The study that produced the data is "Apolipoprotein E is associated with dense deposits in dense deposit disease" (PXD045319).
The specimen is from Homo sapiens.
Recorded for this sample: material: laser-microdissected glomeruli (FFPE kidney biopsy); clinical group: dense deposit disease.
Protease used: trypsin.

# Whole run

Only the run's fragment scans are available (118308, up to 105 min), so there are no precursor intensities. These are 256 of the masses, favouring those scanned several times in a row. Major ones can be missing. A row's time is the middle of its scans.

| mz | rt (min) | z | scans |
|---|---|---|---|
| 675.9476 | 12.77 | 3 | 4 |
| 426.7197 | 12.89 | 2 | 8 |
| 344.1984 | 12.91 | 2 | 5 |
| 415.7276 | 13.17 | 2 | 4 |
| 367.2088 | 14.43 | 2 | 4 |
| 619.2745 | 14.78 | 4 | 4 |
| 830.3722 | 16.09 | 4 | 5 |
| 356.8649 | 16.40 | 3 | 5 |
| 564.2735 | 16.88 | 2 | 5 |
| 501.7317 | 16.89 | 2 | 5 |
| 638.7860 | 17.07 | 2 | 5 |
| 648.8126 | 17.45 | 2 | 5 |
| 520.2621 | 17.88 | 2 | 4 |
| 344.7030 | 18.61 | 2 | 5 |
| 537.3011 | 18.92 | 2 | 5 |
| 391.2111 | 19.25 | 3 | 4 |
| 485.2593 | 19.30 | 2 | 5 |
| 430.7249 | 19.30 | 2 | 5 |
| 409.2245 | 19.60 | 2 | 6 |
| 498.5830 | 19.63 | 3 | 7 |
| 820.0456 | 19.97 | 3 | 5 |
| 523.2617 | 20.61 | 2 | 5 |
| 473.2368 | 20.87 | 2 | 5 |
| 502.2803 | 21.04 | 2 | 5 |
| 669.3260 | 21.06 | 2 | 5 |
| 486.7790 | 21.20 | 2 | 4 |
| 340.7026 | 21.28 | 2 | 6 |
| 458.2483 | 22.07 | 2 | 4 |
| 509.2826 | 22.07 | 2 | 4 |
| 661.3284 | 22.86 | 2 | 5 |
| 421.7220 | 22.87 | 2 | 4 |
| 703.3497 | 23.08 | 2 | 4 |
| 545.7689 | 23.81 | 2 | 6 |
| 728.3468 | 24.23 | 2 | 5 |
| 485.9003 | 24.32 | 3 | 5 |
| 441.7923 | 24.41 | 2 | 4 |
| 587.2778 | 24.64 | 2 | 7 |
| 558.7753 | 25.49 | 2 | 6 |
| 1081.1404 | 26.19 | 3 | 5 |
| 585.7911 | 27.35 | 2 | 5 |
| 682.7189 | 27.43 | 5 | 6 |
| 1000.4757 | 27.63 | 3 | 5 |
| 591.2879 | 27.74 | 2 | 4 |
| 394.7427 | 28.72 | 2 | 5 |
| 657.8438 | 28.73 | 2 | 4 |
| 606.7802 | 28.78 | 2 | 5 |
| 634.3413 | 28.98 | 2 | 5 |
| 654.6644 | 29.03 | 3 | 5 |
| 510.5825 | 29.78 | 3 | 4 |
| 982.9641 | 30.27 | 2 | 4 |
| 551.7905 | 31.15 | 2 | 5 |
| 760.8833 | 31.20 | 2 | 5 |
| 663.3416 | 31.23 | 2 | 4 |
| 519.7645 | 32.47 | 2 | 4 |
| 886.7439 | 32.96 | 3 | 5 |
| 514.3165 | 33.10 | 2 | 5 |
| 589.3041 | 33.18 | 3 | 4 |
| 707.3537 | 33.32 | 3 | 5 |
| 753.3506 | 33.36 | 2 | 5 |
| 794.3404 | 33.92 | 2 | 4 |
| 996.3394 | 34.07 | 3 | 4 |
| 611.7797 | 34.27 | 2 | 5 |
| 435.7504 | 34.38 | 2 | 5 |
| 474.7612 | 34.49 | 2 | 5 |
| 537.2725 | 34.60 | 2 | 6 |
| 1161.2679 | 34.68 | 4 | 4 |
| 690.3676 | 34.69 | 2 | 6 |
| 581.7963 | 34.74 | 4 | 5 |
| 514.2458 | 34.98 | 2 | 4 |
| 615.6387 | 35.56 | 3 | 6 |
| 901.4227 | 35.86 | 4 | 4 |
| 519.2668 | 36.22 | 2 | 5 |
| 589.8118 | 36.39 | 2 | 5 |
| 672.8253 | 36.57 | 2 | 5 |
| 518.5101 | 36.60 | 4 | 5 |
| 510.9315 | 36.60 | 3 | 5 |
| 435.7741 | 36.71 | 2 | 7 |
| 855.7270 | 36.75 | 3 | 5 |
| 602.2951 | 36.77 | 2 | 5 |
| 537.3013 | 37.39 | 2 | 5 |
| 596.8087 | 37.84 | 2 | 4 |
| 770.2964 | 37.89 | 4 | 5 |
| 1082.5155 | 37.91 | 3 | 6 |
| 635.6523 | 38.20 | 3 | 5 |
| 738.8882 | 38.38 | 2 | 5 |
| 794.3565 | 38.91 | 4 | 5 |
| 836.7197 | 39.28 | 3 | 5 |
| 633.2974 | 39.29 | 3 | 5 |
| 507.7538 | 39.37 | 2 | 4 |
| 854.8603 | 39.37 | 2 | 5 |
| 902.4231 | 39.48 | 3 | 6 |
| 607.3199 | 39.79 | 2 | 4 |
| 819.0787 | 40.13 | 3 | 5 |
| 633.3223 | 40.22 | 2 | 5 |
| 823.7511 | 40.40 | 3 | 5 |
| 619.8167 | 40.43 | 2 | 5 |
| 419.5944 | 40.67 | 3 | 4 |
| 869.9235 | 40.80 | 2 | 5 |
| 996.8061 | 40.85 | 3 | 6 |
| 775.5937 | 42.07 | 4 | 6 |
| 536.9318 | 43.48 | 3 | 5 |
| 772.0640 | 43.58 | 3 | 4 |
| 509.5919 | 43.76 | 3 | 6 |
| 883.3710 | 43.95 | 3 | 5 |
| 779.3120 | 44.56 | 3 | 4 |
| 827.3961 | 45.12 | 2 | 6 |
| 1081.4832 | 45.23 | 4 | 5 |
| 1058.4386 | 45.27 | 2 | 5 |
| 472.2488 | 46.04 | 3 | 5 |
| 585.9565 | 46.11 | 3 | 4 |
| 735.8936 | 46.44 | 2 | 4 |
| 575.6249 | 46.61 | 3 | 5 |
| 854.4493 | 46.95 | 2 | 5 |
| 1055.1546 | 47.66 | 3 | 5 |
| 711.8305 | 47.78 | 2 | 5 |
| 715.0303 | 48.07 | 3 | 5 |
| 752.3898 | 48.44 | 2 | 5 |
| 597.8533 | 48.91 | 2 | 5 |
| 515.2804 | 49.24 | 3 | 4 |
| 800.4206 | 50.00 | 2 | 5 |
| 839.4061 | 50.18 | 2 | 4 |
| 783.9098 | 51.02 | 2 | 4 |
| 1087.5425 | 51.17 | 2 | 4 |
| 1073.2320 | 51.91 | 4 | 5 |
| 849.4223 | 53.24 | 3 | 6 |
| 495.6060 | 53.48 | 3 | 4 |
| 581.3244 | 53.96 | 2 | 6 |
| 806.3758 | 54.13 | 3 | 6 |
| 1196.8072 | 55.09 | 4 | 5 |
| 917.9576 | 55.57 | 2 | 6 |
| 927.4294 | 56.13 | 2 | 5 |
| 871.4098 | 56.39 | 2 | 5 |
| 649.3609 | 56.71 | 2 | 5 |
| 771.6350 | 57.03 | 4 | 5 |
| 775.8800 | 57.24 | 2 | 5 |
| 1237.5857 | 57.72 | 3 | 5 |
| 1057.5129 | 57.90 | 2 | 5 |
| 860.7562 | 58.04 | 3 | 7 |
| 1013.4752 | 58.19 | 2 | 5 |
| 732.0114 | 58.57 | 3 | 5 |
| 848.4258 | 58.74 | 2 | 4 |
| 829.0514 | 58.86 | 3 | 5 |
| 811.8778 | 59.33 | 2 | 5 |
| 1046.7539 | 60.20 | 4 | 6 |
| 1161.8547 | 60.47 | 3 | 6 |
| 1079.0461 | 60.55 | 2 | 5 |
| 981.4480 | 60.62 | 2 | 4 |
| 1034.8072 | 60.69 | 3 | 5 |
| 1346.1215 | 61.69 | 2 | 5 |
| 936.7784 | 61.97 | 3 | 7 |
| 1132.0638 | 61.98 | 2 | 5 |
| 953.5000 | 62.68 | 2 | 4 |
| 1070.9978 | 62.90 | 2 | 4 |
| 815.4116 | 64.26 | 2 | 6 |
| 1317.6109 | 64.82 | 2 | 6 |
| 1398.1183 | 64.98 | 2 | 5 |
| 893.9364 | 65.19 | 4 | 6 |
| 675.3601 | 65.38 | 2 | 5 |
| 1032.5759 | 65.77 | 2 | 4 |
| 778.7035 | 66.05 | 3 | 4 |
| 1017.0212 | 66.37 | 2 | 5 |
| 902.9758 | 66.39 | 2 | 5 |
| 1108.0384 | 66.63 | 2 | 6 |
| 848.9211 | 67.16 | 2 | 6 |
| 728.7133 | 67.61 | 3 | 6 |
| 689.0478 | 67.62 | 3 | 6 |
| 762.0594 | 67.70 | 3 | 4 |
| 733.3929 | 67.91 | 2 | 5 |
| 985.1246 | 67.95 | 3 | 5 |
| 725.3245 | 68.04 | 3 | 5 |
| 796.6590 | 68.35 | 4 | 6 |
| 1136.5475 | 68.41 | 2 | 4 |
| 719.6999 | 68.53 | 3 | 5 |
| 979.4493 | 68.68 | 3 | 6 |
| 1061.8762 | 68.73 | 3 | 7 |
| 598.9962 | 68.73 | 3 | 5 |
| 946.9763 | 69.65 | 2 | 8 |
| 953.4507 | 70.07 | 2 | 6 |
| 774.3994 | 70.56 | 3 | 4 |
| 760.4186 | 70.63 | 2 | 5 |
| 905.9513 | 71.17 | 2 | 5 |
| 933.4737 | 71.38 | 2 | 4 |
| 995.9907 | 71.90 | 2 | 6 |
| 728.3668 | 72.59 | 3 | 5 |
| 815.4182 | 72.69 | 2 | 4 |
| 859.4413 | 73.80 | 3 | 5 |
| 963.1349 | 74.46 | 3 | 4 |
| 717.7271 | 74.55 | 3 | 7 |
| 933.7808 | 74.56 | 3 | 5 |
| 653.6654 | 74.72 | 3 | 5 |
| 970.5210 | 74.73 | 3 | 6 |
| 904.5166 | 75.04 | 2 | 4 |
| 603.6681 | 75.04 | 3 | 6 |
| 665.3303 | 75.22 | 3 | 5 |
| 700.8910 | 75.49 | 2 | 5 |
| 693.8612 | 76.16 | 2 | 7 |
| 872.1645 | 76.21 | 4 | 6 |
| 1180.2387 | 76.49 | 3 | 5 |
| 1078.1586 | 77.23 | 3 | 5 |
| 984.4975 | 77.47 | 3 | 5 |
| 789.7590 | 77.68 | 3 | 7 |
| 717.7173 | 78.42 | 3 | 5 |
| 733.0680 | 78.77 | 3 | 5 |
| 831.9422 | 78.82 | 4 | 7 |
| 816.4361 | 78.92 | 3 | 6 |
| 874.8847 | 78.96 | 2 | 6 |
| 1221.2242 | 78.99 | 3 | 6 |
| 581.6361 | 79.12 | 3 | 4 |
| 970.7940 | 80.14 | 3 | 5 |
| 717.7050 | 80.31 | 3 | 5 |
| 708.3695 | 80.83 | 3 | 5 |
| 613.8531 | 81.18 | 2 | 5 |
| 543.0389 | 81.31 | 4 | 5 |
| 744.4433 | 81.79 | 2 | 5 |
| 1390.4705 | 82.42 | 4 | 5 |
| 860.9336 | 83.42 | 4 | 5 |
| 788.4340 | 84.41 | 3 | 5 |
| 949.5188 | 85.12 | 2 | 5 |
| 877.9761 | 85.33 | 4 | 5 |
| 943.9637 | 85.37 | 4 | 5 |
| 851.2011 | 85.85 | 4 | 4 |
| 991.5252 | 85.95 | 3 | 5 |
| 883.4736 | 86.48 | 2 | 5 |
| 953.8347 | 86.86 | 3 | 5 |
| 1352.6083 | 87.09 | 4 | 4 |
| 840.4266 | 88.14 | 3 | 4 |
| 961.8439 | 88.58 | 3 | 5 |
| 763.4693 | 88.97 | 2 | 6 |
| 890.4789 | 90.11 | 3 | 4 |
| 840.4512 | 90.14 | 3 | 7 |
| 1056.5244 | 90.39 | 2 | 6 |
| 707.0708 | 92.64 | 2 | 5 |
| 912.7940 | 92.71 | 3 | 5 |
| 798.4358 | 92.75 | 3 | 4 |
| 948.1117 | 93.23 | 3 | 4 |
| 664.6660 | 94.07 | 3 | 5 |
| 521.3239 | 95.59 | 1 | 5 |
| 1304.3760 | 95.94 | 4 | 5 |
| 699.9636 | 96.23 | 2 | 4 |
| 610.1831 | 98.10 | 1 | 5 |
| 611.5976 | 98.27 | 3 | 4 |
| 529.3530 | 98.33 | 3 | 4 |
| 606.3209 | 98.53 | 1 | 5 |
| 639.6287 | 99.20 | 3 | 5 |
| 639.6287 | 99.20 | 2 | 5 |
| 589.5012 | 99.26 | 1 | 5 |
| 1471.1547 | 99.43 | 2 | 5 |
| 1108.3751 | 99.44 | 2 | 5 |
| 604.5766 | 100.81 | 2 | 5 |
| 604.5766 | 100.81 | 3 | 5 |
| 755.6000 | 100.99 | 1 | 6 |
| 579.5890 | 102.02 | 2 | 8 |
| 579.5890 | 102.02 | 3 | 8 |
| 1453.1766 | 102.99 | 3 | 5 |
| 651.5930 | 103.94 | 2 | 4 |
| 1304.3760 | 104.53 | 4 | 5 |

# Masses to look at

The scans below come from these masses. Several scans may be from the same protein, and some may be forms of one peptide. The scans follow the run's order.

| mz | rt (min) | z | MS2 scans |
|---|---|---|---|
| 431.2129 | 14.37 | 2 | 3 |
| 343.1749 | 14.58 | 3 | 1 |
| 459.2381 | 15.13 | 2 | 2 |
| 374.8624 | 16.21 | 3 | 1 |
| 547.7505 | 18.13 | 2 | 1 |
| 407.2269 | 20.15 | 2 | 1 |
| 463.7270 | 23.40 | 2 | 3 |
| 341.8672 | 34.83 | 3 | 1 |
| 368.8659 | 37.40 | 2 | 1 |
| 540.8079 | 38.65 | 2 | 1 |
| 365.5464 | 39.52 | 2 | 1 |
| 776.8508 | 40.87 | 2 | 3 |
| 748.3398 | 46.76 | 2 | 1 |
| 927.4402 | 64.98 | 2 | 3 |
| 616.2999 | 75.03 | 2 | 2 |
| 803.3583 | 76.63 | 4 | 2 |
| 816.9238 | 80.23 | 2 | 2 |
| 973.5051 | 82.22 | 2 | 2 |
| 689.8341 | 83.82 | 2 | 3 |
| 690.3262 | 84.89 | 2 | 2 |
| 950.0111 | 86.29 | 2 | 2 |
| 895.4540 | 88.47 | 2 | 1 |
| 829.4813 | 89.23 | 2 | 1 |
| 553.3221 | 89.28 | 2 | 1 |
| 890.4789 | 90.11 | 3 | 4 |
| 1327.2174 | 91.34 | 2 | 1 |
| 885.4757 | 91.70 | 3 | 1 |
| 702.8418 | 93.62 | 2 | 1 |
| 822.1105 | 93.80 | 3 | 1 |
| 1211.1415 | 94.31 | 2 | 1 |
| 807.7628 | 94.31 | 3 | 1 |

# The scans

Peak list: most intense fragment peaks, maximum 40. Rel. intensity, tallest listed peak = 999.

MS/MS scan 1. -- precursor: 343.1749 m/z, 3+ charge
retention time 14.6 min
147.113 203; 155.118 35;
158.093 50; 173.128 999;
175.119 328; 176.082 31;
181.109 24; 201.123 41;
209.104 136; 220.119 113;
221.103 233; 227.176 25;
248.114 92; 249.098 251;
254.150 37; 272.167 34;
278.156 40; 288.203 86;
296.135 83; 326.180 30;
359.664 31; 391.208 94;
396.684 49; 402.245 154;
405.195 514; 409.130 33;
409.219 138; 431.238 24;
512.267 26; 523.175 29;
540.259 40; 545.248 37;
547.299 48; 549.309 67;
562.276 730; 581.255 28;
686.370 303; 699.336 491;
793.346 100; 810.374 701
Rank 1: SIQHC[Carbamidomethyl]NIR, almost certain, 99%
What each peak is: y1-NH3 158.093, a2 173.128, y1 175.119, b2 201.123, y2 288.203, y3 402.245, y4-NH3 545.248, y4 562.276, y5 699.336, y6-NH3 810.374

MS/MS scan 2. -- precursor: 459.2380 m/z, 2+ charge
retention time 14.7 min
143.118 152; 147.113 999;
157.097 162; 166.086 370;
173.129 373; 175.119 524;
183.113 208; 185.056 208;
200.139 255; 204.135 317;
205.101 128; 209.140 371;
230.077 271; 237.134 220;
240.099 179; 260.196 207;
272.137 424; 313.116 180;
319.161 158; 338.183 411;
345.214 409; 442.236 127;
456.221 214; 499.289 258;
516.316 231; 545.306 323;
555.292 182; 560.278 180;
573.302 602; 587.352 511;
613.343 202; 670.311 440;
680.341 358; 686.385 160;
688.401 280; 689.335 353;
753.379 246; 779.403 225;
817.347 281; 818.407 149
Rank 1: DNTAQQIK, almost certain, 99%
What each peak is: y1 147.113, b2 230.077, y2 260.196, b3-H2O 313.116, y4-NH3 499.289, y4 516.316, y5 587.352, y6 688.401
Looks chimeric with: VM[Oxidation]DVHDGK (2+, m/z 458.71): y2 204.135, y3 319.161, y4 456.221, y5 555.292, y7 817.347

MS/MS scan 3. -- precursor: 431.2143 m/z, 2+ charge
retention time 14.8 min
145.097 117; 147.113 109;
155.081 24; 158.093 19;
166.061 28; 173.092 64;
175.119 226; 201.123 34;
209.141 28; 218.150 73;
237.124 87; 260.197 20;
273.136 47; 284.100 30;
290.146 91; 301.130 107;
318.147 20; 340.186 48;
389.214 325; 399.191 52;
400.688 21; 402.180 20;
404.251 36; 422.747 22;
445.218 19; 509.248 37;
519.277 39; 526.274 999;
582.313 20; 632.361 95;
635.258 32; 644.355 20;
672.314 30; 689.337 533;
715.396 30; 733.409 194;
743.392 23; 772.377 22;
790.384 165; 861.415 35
Rank 1: ATYHVDR, almost certain, 99%
What each peak is: a2 145.097, b2-H2O 155.081, y1-NH3 158.093, b2 173.092, y1 175.119, int YH-CO 273.136, y2 290.146, int YH 301.130, b3-H2O 318.147, y3 389.214, int TYH 402.180, y4-NH3 509.248, y4 526.274, y5-NH3 672.314, y5 689.337, y6-H2O 772.377, y6 790.384

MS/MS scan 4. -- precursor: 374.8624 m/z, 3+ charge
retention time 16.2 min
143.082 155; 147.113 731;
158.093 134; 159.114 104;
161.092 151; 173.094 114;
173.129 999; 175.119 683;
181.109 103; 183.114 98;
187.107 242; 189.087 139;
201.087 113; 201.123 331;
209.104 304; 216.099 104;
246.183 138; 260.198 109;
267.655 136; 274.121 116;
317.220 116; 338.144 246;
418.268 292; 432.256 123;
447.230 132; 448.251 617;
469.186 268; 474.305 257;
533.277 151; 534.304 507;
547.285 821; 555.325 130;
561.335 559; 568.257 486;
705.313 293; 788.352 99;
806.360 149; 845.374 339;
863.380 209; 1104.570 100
Rank 1: HAEMVHTGLK, almost certain, 99%
What each peak is: y1 147.113, y3++ 159.114, a2 181.109, y4-NH3++ 201.123, b2 209.104, y2 260.198, y3 317.220, b3 338.144, y4 418.268, b4 469.186, y5 555.325, b5 568.257, b6 705.313, b7-H2O 788.352, b7 806.360, b8-H2O 845.374, b8 863.380

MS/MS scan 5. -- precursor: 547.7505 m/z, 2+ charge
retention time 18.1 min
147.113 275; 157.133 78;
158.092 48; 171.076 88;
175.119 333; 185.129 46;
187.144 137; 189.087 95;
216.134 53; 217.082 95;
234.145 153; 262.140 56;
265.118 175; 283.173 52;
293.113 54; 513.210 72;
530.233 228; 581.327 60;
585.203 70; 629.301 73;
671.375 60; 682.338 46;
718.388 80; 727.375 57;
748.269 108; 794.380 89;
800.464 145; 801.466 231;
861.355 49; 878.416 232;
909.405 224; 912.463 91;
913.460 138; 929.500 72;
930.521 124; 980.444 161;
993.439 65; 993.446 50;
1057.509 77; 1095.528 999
Rank 1: TDGCHAYLSK, almost certain, 99%
What each peak is: y1 147.113, a2 189.087, y2-H2O 216.134, b2 217.082, y2 234.145, y5 581.327, b6 585.203, y6 718.388, b7 748.269, b8 861.355, y8 878.416, y9 993.446

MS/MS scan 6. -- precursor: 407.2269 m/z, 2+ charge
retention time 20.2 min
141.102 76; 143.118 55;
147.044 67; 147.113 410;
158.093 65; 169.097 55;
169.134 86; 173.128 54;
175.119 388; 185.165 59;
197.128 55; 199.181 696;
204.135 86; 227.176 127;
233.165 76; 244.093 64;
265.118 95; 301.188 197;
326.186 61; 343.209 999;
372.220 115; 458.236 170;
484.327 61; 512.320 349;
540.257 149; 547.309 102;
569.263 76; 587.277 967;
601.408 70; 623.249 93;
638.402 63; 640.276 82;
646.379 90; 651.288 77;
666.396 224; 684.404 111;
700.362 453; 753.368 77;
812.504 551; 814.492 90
Rank 1: IIEDPAR, almost certain, 99%
What each peak is: int PA-CO 141.102, y1-NH3 158.093, int PA 169.097, y1 175.119, a2 199.181, b2 227.176, y3-NH3 326.186, y3 343.209, y4 458.236, y5-H2O 569.263, y5 587.277, y6 700.362

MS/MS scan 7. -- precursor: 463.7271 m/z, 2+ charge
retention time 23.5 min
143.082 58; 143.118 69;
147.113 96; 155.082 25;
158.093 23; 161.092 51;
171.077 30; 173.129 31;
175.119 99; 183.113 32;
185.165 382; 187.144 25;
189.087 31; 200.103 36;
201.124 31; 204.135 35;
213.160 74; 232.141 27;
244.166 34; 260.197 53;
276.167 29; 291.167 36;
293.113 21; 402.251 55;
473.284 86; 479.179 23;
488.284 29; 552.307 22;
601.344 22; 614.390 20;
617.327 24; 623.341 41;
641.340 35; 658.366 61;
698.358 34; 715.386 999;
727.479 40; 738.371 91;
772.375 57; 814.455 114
Rank 1: STDAYELK, highly likely, 90%
What each peak is: y1 147.113, a2 161.092, b2-H2O 171.077, b2 189.087, y2 260.197, y4 552.307, y5 623.341, y6 738.371
Looks chimeric with: LVGGQAGLGR (2+, m/z 464.27): y1 175.119, b2 213.160, y2 232.141, y5 473.284, y6 601.344, y7 658.366, y8 715.386, y9 814.455

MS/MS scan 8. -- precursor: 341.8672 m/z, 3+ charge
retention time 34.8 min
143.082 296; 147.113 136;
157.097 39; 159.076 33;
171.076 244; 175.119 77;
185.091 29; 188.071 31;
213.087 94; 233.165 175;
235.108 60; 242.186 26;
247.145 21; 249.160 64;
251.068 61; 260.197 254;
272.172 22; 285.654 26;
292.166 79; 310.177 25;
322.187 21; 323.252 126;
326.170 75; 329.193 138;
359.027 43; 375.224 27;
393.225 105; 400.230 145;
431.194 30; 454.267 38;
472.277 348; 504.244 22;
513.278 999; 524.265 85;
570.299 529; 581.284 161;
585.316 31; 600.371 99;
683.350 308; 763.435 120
Rank 1: FIYKPDLK, almost certain, 99%
What each peak is: y1 147.113, a2 233.165, y2-H2O 242.186, y2 260.197, int PDL 326.170, y3 375.224, y4-H2O 454.267, y4 472.277, int YKPD 504.244, y5 600.371, y6 763.435

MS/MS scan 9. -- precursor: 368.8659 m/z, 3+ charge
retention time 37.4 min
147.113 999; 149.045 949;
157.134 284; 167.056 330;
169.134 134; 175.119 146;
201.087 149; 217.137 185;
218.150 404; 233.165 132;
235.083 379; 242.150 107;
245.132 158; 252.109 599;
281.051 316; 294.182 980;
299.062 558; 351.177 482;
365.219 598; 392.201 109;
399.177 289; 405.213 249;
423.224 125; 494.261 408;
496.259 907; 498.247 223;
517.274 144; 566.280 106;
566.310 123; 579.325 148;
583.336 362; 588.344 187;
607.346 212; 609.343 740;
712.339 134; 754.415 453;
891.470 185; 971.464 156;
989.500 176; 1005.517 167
Rank 1: HTEKLMAFK, almost certain, 98%
What each peak is: y1 147.113, y2 294.182, y3 365.219, b4 496.259, b5 609.343

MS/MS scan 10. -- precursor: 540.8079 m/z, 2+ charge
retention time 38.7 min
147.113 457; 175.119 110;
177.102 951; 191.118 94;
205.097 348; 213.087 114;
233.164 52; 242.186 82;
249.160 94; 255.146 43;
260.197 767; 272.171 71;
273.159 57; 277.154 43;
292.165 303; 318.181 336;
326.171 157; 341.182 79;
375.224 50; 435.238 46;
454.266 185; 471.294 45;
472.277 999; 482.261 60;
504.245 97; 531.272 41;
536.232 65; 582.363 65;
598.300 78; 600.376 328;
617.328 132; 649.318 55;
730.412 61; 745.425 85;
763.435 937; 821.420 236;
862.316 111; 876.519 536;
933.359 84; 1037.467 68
Compared with scan 8, this peptide measures about 57.02 Da heavier. Recurring here: scan 8's y1, y2, y3, y4, y5 and y6.
Rank 1: GFIYKPDLK, almost certain, 99%
What each peak is: y1 147.113, a2 177.102, b2 205.097, int PD 213.087, y2-H2O 242.186, int IY-CO 249.160, y2 260.197, int IY 277.154, int YK 292.165, b3 318.181, int PDL 326.171, int KPD 341.182, y3 375.224, y4-H2O 454.266, y4 472.277, int YKPD 504.245, y5-H2O 582.363, y5 600.376, y6-H2O 745.425, y6 763.435, b7 821.420, y7 876.519

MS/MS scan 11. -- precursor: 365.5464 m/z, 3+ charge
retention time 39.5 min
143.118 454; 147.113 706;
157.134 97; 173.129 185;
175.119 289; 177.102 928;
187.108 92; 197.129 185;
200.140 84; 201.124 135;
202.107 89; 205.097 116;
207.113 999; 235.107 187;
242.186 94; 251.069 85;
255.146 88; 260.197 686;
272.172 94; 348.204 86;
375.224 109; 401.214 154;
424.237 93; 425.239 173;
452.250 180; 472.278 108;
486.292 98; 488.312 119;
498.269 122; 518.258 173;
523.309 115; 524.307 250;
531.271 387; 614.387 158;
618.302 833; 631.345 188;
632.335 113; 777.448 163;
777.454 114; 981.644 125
Compared with scan 10, the neutral mass is about 14.02 Da heavier. Shared peaks include that scan's b2, y1, y2, y3 and y4. Shifted by that mass: that scan's y5 to 614.387, y6 to 777.448.
Rank 1: GFIYK[Methyl]PDLK, highly likely, 85%
What each peak is: y1 147.113, a2 177.102, b2 205.097, y2-H2O 242.186, y2 260.197, y3 375.224, y4 472.278, int YK[Methyl]PD 518.258, y5 614.387, y6 777.448

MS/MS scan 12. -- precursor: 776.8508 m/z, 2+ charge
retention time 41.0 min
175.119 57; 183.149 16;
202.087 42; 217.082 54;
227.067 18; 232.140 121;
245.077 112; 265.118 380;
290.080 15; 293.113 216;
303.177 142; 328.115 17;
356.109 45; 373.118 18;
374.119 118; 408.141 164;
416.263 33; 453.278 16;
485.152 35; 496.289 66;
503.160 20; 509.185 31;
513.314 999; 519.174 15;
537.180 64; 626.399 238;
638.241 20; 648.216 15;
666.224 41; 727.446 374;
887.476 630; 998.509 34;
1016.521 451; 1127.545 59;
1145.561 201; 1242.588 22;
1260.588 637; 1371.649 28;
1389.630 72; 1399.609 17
Rank 1: YEDEEC[Carbamidomethyl]TLPIAGR, almost certain, 99%
What each peak is: y1 175.119, int ED-CO 217.082, int ED-H2O 227.067, y2 232.140, int ED 245.077, a2 265.118, int EC[Carbamidomethyl] 290.080, b2 293.113, y3 303.177, int EDE-H2O 356.109, int EDE 374.119, b3 408.141, y4 416.263, y5-NH3 496.289, int EDEE 503.160, a4 509.185, y5 513.314, b4-H2O 519.174, b4 537.180, y6 626.399, b5-H2O 648.216, b5 666.224, y7 727.446, y8 887.476, y9-H2O 998.509, y9 1016.521, y10-H2O 1127.545, y10 1145.561, y11-H2O 1242.588, y11 1260.588, y12 1389.630

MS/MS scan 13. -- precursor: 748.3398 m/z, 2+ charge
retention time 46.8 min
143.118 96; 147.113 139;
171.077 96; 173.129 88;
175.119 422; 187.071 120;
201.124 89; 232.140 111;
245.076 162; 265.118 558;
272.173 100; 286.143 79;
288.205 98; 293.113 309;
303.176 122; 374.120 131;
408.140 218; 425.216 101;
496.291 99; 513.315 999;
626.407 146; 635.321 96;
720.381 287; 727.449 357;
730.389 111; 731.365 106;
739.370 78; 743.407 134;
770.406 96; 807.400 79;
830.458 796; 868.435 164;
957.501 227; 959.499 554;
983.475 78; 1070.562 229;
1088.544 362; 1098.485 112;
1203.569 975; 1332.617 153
Against scan 12, this peptide measures about 57.02 Da lighter. Shared peaks include that scan's b2, b3, y1, y2, y3, y5 and y7. Moved by the same mass: scan 12's y8 to 830.458, y9 to 959.499, y10 to 1088.544, y11 to 1203.569, y12 to 1332.617.
Rank 1: YEDEECTLPIAGR, almost certain, 99%
What each peak is: y1 175.119, y2 232.140, int ED 245.076, a2 265.118, b2 293.113, y3 303.176, int EDE 374.120, b3 408.140, y5-NH3 496.291, y5 513.315, y7 727.449, y8 830.458, y9 959.499, y10 1088.544, y11 1203.569, y12 1332.617

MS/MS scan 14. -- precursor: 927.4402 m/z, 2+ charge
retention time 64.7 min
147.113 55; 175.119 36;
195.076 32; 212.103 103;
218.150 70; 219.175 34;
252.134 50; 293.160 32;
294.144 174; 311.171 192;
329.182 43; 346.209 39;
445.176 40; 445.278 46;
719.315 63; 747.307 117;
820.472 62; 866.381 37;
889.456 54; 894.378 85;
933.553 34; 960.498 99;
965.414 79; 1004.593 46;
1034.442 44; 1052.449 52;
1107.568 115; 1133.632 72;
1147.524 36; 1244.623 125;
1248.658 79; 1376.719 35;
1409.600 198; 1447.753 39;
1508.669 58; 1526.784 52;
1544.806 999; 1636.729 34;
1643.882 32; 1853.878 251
Rank 1: [Gln->pyro-Glu]-QYTSFHFASLEDVQAK, almost certain, 99%
What each peak is: y1 147.113, y2 218.150, y3-NH3 329.182, y3 346.209, b4-H2O 445.176, y4 445.278, a6 719.315, b6 747.307, a7 866.381, y8 889.456, b7 894.378, y9 960.498, b8 965.414, b9-H2O 1034.442, b9 1052.449, y10 1107.568, b10-H2O 1147.524, y11 1244.623, b12 1409.600, b13 1508.669, b14 1636.729, prec 1853.878
Looks chimeric with: NPVPAQDEALYQQLLR (2+, m/z 927.99): y1 175.119, b2 212.103, b3 311.171, y6 820.472, y7 933.553, y8 1004.593, y9 1133.632, y10 1248.658, y11 1376.719, y12 1447.753, y13 1544.806, y14 1643.882

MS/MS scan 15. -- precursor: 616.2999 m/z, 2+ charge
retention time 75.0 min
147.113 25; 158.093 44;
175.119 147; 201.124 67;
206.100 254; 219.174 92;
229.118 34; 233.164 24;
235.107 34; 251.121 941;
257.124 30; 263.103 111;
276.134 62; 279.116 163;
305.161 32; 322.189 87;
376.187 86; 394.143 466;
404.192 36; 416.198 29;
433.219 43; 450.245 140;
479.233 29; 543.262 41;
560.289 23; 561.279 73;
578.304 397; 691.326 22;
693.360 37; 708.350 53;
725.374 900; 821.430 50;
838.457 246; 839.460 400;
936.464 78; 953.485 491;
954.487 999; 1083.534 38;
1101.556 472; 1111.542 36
Rank 1: MFDLFQQFR, almost certain, 99%
What each peak is: y1-NH3 158.093, y1 175.119, int DL-CO 201.124, int DL 229.118, int FD-CO 235.107, a2 251.121, int QQ 257.124, int FD 263.103, int FQ 276.134, b2 279.116, y2-NH3 305.161, y2 322.189, int FDL 376.187, b3 394.143, int FQQ 404.192, y3-NH3 433.219, y3 450.245, y4-NH3 561.279, y4 578.304, y5-NH3 708.350, y5 725.374, y6-NH3 821.430, y6 838.457, y7-NH3 936.464, y7 953.485, y8-NH3 1083.534

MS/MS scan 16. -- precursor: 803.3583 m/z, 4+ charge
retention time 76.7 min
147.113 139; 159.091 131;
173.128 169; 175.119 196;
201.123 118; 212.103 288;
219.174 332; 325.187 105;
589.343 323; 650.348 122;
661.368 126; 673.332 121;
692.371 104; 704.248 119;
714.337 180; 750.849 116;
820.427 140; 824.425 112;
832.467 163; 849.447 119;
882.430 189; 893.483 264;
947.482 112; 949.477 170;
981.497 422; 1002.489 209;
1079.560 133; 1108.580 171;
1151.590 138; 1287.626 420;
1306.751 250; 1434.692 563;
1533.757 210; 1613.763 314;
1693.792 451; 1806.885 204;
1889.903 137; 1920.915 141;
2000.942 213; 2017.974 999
Rank 1: AC[Carbamidomethyl]EDIDEC[Carbamidomethyl]SLPNIC[Carbamidomethyl]VFGTC[Carbamidomethyl]HNLP[Oxidation]GLFR, about even, 40%
What each peak is: int SL-CO 173.128, y1 175.119, int SL 201.123, int PN 212.103, int LPN 325.187, y17+++ 673.332, b6 704.248, y7 832.467, y11 1287.626, y12 1434.692, y13 1533.757, y14 1693.792, y15 1806.885, y16 1920.915, y17-NH3 2000.942, y17 2017.974

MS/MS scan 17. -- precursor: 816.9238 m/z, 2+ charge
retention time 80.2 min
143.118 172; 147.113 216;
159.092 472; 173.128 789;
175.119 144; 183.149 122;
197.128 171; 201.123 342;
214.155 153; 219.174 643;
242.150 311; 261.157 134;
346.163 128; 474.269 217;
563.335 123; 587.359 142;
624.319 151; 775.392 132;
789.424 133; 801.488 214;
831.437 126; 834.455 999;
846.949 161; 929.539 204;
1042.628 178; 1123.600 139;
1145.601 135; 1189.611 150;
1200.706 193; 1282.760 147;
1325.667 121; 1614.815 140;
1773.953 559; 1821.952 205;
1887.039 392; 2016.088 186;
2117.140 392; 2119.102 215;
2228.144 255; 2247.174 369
Rank 1: MDWGTLQTILGGVNK, almost certain, 99%
What each peak is: y1 147.113, imm. W 159.092, y2 261.157, y5 474.269, y11-H2O++ 563.335, y6 587.359, y8 801.488, y9 929.539, y10 1042.628, y12 1200.706

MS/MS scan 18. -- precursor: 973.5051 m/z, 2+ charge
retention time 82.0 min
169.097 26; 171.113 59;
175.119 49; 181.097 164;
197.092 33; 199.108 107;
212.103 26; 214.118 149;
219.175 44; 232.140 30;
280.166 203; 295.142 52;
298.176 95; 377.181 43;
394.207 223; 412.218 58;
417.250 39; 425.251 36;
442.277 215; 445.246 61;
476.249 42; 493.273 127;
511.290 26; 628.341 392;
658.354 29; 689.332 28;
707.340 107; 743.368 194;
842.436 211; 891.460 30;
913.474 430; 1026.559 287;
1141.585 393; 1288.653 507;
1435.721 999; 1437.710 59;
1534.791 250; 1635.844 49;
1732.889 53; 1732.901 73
Rank 1: VNPTVFFDIAVDGEPLGR, almost certain, 99%
What each peak is: int AV 171.113, y1 175.119, int PT-H2O 181.097, b2-NH3 197.092, int PT 199.108, int NP 212.103, b2 214.118, y2 232.140, int PTV-H2O 280.166, int FF 295.142, int PTV 298.176, b4-H2O 394.207, b4 412.218, y4-NH3 425.251, y4 442.277, int PTVF 445.246, b5-H2O 493.273, b5 511.290, y6 628.341, b6 658.354, int PTVFFD 707.340, y7 743.368, y8 842.436, y9 913.474, y10 1026.559, y11 1141.585, y12 1288.653, y13 1435.721, y14 1534.791, y15 1635.844, y16 1732.889

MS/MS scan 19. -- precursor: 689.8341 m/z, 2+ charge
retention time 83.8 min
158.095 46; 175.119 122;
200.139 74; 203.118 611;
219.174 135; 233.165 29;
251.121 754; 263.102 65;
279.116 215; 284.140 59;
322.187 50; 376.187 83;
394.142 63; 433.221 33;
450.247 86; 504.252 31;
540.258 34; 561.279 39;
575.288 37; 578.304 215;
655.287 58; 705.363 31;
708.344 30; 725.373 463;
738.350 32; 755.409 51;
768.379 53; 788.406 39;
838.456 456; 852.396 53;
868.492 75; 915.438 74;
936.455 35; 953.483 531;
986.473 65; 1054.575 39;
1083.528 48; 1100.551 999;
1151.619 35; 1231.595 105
Against scan 15, the neutral mass is about 147.07 Da heavier. The peaks in common include scan 15's y1, y2, y3, y4, y5, y6 and y7.
Rank 1: FMFDLFQQFR, almost certain, 99%
What each peak is: y1-NH3 158.095, y1 175.119, a2 251.121, int FD 263.102, b2 279.116, y2 322.187, int FDL 376.187, int MFD 394.142, y3-NH3 433.221, y3 450.247, y4-NH3 561.279, y4 578.304, y5-NH3 708.344, y5 725.373, y6 838.456, y7-NH3 936.455, y7 953.483, y8-NH3 1083.528, y8 1100.551, y9 1231.595

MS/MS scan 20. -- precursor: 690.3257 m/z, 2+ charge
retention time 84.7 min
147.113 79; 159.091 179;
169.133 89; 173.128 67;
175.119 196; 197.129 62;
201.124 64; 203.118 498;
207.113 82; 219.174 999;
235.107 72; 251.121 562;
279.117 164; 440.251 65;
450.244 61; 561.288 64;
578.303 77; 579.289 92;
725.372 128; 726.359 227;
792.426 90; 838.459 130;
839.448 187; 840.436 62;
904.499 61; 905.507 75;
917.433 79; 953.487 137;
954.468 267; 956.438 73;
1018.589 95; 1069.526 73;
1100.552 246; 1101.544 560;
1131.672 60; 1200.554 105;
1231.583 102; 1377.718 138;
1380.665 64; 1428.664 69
Compared with scan 19, this peptide measures about 0.98 Da heavier. Shared peaks include that scan's b2, y1 and y3. Moved by the same mass: scan 19's y4 to 579.289, y5 to 726.359, y6 to 839.448, y7 to 954.468, y8 to 1101.544.
Rank 1: FMFDLFQ[Deamidated]QFR, more likely than not, 80%
What each peak is: y1 175.119, a2 251.121, b2 279.117, y3 450.244, y4 579.289, y5 726.359, y6 839.448, y7 954.468, y8 1101.544

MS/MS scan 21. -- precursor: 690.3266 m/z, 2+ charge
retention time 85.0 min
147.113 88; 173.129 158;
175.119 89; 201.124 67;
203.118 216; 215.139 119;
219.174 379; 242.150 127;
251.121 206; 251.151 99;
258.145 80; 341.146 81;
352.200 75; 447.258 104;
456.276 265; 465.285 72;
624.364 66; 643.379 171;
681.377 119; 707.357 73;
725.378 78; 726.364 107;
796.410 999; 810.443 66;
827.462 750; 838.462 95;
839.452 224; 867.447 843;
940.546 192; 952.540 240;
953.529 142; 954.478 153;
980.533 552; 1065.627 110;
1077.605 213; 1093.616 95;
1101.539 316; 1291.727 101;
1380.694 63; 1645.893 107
Rank 1: FMFDLFQ[Deamidated]QFR, about even, 45%; alternatively FMFDLFQQ[Deamidated]FR, about even, 40%
What each peak is (top candidate): y1 175.119, a2 251.121, y5 726.364, y6 839.452, y7 954.478, y8 1101.539

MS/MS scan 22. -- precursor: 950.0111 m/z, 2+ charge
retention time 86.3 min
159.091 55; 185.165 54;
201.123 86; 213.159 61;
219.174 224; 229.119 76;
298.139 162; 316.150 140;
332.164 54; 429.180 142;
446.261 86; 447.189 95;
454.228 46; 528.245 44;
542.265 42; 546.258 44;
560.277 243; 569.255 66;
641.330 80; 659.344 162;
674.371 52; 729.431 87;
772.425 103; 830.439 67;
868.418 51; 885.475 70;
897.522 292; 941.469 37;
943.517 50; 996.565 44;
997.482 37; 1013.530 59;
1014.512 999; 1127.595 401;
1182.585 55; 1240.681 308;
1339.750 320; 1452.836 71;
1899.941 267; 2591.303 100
Rank 1: DLSMIVLLPNEIDGLQ[Deamidated]K, highly likely, 95%
What each peak is: int IV-CO 185.165, a2 201.123, int IV 213.159, b2 229.119, b3-H2O 298.139, b3 316.150, int LSM 332.164, b4-H2O 429.180, y4 446.261, b4 447.189, int LPNE 454.228, b5-H2O 542.265, b5 560.277, int PNEID 569.255, b6-H2O 641.330, b6 659.344, y6 674.371, b7 772.425, y9-NH3 997.482, y9 1014.512, y10 1127.595, y11 1240.681, y12 1339.750, y13 1452.836

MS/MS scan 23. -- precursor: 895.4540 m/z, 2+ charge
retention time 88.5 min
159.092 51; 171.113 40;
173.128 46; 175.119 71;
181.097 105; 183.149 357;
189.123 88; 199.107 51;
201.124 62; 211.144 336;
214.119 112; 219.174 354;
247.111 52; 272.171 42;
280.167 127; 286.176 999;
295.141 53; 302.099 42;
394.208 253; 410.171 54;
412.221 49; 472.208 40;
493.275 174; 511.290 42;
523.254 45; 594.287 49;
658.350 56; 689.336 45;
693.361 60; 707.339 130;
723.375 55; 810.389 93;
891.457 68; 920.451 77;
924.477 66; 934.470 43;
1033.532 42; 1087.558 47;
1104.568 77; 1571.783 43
Compared with scan 18, this peptide measures about 156.10 Da lighter. Shared peaks include that scan's b2, b4, b5 and b6. Moved by the same mass: scan 18's y4 to 286.176 (y3 here).
Rank 1: VNPTVFFDIAVDGEPLG, almost certain, 99%
What each peak is: y2-H2O 171.113, int TV-CO 173.128, int PT-H2O 181.097, int PL-CO 183.149, y2 189.123, int PT 199.107, int TV 201.124, int PL 211.144, b2 214.119, y3 286.176, int FF 295.141, int DGE 302.099, b4-H2O 394.208, int FFD 410.171, b4 412.221, b5-H2O 493.275, b5 511.290, int FFDI 523.254, b6 658.350, int PTVFFD 707.339, b8 920.451, b9 1033.532, b10-NH3 1087.558, b10 1104.568

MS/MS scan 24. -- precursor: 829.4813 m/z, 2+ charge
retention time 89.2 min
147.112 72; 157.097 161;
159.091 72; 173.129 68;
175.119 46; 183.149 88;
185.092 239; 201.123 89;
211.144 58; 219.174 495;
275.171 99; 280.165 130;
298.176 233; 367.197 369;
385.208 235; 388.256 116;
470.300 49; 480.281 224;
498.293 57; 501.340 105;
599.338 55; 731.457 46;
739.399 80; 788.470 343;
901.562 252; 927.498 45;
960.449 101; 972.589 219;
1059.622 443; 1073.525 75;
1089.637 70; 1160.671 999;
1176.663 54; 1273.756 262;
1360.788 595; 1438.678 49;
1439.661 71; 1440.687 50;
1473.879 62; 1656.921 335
Rank 1: SPISITSALGMVLLGAK, almost certain, 99%
What each peak is: y1 147.112, a2 157.097, int PI-CO 183.149, b2 185.092, y2-NH3 201.123, int PI 211.144, y3 275.171, b3-H2O 280.165, b3 298.176, b4-H2O 367.197, b4 385.208, y4 388.256, a5 470.300, b5-H2O 480.281, b5 498.293, y5 501.340, b6 599.338, b8-H2O 739.399, y8 788.470, y9 901.562, y10 972.589, y11 1059.622, y12 1160.671, y13 1273.756, y14 1360.788, y15 1473.879

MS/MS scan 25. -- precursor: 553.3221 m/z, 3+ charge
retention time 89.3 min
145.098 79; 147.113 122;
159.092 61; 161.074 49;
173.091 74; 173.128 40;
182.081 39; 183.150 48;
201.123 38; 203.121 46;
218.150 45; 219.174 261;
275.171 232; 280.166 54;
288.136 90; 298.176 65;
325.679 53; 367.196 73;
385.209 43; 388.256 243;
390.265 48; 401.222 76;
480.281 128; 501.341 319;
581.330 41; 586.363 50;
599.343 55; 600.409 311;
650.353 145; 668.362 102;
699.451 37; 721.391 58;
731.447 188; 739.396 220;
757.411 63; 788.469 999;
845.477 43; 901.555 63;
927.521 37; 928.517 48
Same neutral mass as scan 24, at another charge and at about the same time. The peaks in common include scan 24's b4, b6, y1, y3, y4, y5, y8 and y9.
Rank 1: SPISITSALGMVLLGAK, almost certain, 99%
What each peak is: y1 147.113, y2-NH3 201.123, y2 218.150, y3 275.171, b3-H2O 280.166, int GMV 288.136, b3 298.176, b4-H2O 367.196, b4 385.209, y4 388.256, int LGMV 401.222, b5-H2O 480.281, y5 501.341, b6-H2O 581.330, b6 599.343, y6 600.409, b7-H2O 668.362, y7 731.447, b8-H2O 739.396, b8 757.411, y8 788.469, y9 901.555, b10 927.521

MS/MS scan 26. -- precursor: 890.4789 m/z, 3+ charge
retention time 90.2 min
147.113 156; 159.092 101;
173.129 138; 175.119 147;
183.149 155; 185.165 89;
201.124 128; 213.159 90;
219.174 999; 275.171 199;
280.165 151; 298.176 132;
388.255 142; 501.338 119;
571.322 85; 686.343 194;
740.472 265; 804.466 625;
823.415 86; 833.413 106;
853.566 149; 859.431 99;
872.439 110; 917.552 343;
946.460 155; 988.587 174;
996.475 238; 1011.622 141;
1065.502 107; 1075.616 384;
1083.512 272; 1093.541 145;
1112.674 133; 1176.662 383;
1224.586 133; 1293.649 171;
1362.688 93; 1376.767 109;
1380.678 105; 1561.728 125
Relative to scan 24, this peptide measures about 1011.47 Da heavier. Recurring here: scan 24's y1, y3, y4 and y5.
Rank 1: SKENNIFYSPISITSALGM[Oxidation]VLLGAK, almost certain, 99%
What each peak is: y1 147.113, int VL-CO 185.165, y2-NH3 201.124, int VL 213.159, y3 275.171, int SPI-H2O 280.165, int SPI 298.176, y4 388.255, y5 501.338, b6 686.343, y8 804.466, b7 833.413, y9 917.552, y10 988.587, b8 996.475, y11-CH4SO 1011.622, b9-H2O 1065.502, y11 1075.616, b9 1083.512, y12 1176.662, b11 1293.649, y14 1376.767, b12 1380.678

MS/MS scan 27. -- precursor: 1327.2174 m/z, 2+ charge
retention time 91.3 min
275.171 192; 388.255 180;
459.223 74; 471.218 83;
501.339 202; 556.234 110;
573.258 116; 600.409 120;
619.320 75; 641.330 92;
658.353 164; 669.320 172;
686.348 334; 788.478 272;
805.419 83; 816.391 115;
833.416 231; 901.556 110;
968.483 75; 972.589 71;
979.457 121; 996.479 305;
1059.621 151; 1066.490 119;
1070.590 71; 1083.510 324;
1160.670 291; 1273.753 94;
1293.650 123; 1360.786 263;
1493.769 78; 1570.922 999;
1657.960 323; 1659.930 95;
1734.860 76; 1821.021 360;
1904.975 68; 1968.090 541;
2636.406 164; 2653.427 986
Compared with scan 26, the neutral mass is about 15.99 Da lighter. Shared peaks include that scan's b6, b7, b8, b9, b11, y3, y4 and y5. Moved by the same mass: that scan's y8 to 788.478, y9 to 901.556, y10 to 972.589, y11 to 1059.621, y12 to 1160.670.
Rank 1: SKENNIFYSPISITSALGMVLLGAK, almost certain, 99%
What each peak is: y3 275.171, y4 388.255, b4 459.223, int ENNI 471.218, y5 501.339, b5-NH3 556.234, b5 573.258, y6 600.409, a6 658.353, b6-NH3 669.320, b6 686.348, y8 788.478, a7 805.419, b7-NH3 816.391, b7 833.416, y9 901.556, a8 968.483, y10 972.589, b8-NH3 979.457, b8 996.479, y11 1059.621, b9-NH3 1066.490, b9 1083.510, y12 1160.670, y13 1273.753, b11 1293.650, y14 1360.786, b13 1493.769, y16 1570.922, y17 1657.960, b16-H2O 1734.860, y18 1821.021, b18-H2O 1904.975, y19 1968.090, prec 2653.427

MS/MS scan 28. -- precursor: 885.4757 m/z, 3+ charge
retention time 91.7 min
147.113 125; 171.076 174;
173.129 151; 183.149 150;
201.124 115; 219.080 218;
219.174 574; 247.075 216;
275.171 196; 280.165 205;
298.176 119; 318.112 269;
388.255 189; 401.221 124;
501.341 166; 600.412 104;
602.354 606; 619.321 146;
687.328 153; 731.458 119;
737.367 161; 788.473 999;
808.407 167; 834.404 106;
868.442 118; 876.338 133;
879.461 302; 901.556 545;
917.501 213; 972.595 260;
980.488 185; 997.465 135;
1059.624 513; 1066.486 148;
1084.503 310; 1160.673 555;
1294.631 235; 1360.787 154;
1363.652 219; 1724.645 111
Compared with scan 27, the neutral mass is about 0.99 Da heavier. Recurring here: that scan's y5, y6, y8, y9, y10, y11, y12 and y14. Shifted by that mass: that scan's b6 to 687.328, b7 to 834.404, b8 to 997.465, b9 to 1084.503, b11 to 1294.631.
Rank 1: SKEN[Deamidated]NIFYSPISITSALGMVLLGAK, about even, 50%; alternatively SKENN[Deamidated]IFYSPISITSALGMVLLGAK, about even, 45%
What each peak is (top candidate): y1 147.113, y2-NH3 201.124, y3 275.171, int SPI-H2O 280.165, int SPI 298.176, y4 388.255, int LGMV 401.221, y5 501.341, y6 600.412, b6 687.328, y7 731.458, y8 788.473, b7 834.404, b16-H2O++ 868.442, prec-H2O+++ 879.461, y9 901.556, y10 972.595, b8 997.465, y11 1059.624, b9-H2O 1066.486, b9 1084.503, y12 1160.673, b11 1294.631, y14 1360.787, b12-H2O 1363.652

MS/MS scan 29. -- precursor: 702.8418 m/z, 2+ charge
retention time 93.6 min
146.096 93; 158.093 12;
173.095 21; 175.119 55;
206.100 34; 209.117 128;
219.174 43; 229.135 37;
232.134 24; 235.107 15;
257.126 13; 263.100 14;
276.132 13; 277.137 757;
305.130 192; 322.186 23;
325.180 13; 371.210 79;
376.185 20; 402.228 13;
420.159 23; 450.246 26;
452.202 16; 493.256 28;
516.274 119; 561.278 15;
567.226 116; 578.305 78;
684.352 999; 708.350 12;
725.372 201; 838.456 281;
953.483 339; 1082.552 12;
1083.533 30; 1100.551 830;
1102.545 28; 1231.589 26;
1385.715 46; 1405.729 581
Against scan 19, the neutral mass is about 26.02 Da heavier. Shared peaks include scan 19's y2, y3, y4, y5, y6, y7, y8 and y9. Shifted by that mass: scan 19's b2 to 305.130.
Rank 1: [Delta:H(2)C(2)]-FMFDLFQQFR, more likely than not, 80%
What each peak is: a1 146.096, y1-NH3 158.093, y1 175.119, int FD-CO 235.107, int QQ 257.126, int FD 263.100, int FQ 276.132, a2 277.137, b2 305.130, y2 322.186, int FDL 376.185, y3 450.246, b3 452.202, y4-NH3 561.278, b4 567.226, y4 578.305, y5-NH3 708.350, y5 725.372, y6 838.456, y7 953.483, y8-NH3 1083.533, y8 1100.551, y9 1231.589

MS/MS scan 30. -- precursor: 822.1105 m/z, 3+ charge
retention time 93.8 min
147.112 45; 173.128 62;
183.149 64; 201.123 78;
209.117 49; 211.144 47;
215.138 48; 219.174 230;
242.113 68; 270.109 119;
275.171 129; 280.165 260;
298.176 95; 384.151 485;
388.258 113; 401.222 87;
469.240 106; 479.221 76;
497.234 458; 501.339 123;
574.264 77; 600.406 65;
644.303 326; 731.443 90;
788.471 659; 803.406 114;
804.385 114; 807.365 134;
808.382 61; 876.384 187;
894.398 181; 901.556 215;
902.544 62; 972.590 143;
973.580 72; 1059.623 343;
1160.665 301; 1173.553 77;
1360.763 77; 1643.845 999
Relative to scan 27, this peptide measures about 189.11 Da lighter. Recurring here: that scan's y4, y5, y6, y8, y9, y10, y11 and y12. Moved by the same mass: scan 27's b4 to 270.109 (b2 here), b5 to 384.151 (b3 here), b6 to 497.234 (b4 here), b7 to 644.303 (b5 here), b8 to 807.365 (b6 here).
Rank 1: [Delta:H(2)C(2)]-ENNIFYSPISITSALGMVLLGAK, highly likely, 90%
What each peak is: y1 147.112, int PI-CO 183.149, y2-NH3 201.123, int PI 211.144, int IT 215.138, a2 242.113, b2 270.109, y3 275.171, int SPI-H2O 280.165, int SPI 298.176, b3 384.151, y4 388.258, int LGMV 401.222, a4 469.240, b4-H2O 479.221, b4 497.234, y5 501.339, y6 600.406, b5 644.303, y7 731.443, y8 788.471, b6 807.365, b7-H2O 876.384, b7 894.398, y9 901.556, y10 972.590, y11 1059.623, y12 1160.665, b10-H2O 1173.553

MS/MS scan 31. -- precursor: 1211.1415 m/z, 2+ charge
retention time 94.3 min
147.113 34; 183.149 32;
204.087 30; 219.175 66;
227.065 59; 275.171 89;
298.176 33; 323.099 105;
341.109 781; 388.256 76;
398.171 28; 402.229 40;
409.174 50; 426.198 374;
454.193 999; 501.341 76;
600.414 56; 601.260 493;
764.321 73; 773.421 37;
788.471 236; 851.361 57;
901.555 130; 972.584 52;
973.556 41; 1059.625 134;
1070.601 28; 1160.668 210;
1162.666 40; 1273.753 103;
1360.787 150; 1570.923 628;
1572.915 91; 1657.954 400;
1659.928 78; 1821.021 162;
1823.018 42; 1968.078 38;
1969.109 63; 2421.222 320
Compared with scan 30, this peptide measures about 43.04 Da lighter. The peaks in common include that scan's y4, y5, y6, y8, y9, y10, y11 and y12. Shifted by that mass: that scan's b2 to 227.065, b3 to 341.109, b4 to 454.193, b5 to 601.260, b6 to 764.321.
Rank 1: EN[Ammonia-loss]NIFYSPISITSALGMVLLGAK, about even, 55%; alternatively ENN[Ammonia-loss]IFYSPISITSALGMVLLGAK, less likely, 20%
What each peak is (top candidate): y1 147.113, b2 227.065, y3 275.171, int SPI 298.176, b3-H2O 323.099, b3 341.109, y4 388.256, int FYS 398.171, a4 426.198, b4 454.193, y5 501.341, y6 600.414, b5 601.260, b6 764.321, y8 788.471, b7 851.361, y9 901.555, y10 972.584, y11 1059.625, y12 1160.668, y13 1273.753, y14 1360.787, y16 1570.923, y17 1657.954, y18 1821.021, y19 1968.078

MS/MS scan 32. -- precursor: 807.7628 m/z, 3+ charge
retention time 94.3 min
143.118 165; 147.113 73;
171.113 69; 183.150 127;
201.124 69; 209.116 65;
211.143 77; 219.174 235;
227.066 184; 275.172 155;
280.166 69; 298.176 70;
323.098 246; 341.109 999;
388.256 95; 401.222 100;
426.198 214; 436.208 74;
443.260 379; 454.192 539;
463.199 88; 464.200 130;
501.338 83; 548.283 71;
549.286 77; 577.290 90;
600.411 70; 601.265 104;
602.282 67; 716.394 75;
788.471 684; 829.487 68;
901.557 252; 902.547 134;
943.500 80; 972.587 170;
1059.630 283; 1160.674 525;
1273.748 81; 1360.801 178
Against scan 30, the neutral mass is about 43.04 Da lighter. Shared peaks include that scan's y4, y5, y6, y8, y9, y10, y11 and y12. Shifted by that mass: that scan's b2 to 227.066, b3 to 341.109, b4 to 454.192, b5 to 601.265.
Rank 1: EN[Ammonia-loss]NIFYSPISITSALGMVLLGAK, about even, 55%; alternatively ENN[Ammonia-loss]IFYSPISITSALGMVLLGAK, less likely, 20%
What each peak is (top candidate): int LG-CO 143.118, y1 147.113, int LG 171.113, int PI-CO 183.150, y2-NH3 201.124, int PI 211.143, b2 227.066, y3 275.172, int SPI-H2O 280.166, int SPI 298.176, b3-H2O 323.098, b3 341.109, y4 388.256, int LGMV 401.222, a4 426.198, b4 454.192, y5 501.338, y6 600.411, b5 601.265, y8 788.471, y17++ 829.487, y9 901.557, y10 972.587, y11 1059.630, y12 1160.674, y13 1273.748, y14 1360.801

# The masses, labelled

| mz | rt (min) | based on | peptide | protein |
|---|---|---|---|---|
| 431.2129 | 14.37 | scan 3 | ATYHVDR | SERPINB3 (or a close relative) |
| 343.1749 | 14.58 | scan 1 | SIQHC[Carbamidomethyl]NIR | FBN1 |
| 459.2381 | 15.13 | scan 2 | DNTAQQIK | SERPINB3 |
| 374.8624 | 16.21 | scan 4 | HAEMVHTGLK | CAP1 |
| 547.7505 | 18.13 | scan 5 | TDGCHAYLSK | CAP1 |
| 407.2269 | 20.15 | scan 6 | IIEDPAR | EML2 |
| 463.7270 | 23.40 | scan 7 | STDAYELK | SERPINB3 (or a close relative) |
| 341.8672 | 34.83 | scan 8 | FIYKPDLK | FBN1 |
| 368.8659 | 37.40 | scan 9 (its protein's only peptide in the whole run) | HTEKLMAFK | RORA (rests on one peptide) |
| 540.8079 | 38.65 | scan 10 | GFIYKPDLK | FBN1 |
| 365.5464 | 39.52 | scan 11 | GFIYK[Methyl]PDLK | FBN1 |
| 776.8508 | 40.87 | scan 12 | YEDEEC[Carbamidomethyl]TLPIAGR | FBN1 |
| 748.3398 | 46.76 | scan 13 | YEDEECTLPIAGR | FBN1 |
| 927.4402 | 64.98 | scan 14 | [Gln->pyro-Glu]-QYTSFHFASLEDVQAK | SERPINB3 |
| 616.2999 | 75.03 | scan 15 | MFDLFQQFR | SERPINB3 (or a close relative) |
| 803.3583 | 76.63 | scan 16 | AC[Carbamidomethyl]EDIDEC[Carbamidomethyl]SLPNIC[Carbamidomethyl]VFGTC[Carbamidomethyl]HNLP[Oxidation]GLFR (only a guess) | FBN1, if the peptide is right |
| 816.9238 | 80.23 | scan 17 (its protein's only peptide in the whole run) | MDWGTLQTILGGVNK | GJB2 (rests on one peptide) |
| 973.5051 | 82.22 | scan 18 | VNPTVFFDIAVDGEPLGR | PPIA |
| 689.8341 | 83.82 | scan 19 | FMFDLFQQFR | SERPINB3 (or a close relative) |
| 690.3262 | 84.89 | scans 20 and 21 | FMFDLFQ[Deamidated]QFR (uncertain) | SERPINB3 (or a close relative), if the peptide is right |
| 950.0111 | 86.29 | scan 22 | DLSMIVLLPNEIDGLQ[Deamidated]K | SERPINB3 (or a close relative) |
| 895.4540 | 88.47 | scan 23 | VNPTVFFDIAVDGEPLG | PPIA |
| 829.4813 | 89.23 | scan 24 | SPISITSALGMVLLGAK | SERPINB3 (or a close relative) |
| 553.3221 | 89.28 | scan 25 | SPISITSALGMVLLGAK | SERPINB3 (or a close relative) |
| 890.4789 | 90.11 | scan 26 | SKENNIFYSPISITSALGM[Oxidation]VLLGAK | SERPINB3 (or a close relative) |
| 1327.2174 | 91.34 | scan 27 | SKENNIFYSPISITSALGMVLLGAK | SERPINB3 (or a close relative) |
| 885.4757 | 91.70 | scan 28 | SKEN[Deamidated]NIFYSPISITSALGMVLLGAK (site uncertain) | SERPINB3 (or a close relative) |
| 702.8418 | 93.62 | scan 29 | [Delta:H(2)C(2)]-FMFDLFQQFR (uncertain) | SERPINB3 (or a close relative), if the peptide is right |
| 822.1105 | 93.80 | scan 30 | [Delta:H(2)C(2)]-ENNIFYSPISITSALGMVLLGAK | SERPINB3 (or a close relative) |
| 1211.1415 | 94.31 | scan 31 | EN[Ammonia-loss]NIFYSPISITSALGMVLLGAK (uncertain) | SERPINB3 (or a close relative), if the peptide is right |
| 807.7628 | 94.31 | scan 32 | EN[Ammonia-loss]NIFYSPISITSALGMVLLGAK (uncertain) | SERPINB3 (or a close relative), if the peptide is right |

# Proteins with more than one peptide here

- Scans 1, 8, 10, 11, 12 and 13: 4 peptides of Fibrillin-1 (FBN1, P35555). These scans cover residues 115-122, 795-803 and 962-974 of its 2871 residues. Scan 16 may belong here too.
- Scans 2, 3, 7, 14, 15, 19, 21, 22, 24, 25, 26, 27, 28 and 30: 10 peptides of Serpin B3 (SERPINB3, P29508). These scans cover residues 11-20, 22-54, 71-77, 95-102, 215-230 and 240-256 of its 390 residues. 8 of the peptides could also come from a close relative. Scans 20, 29, 31 and 32 may belong here too.
- Scans 4 and 5: 2 peptides of Adenylyl cyclase-associated protein 1 (CAP1, Q01518). These scans cover residues 72-81 and 413-422 of its 475 residues.
- Scans 18 and 23: 2 peptides of Peptidyl-prolyl cis-trans isomerase A (PPIA, P62937). These scans cover residues 2-19 of its 165 residues.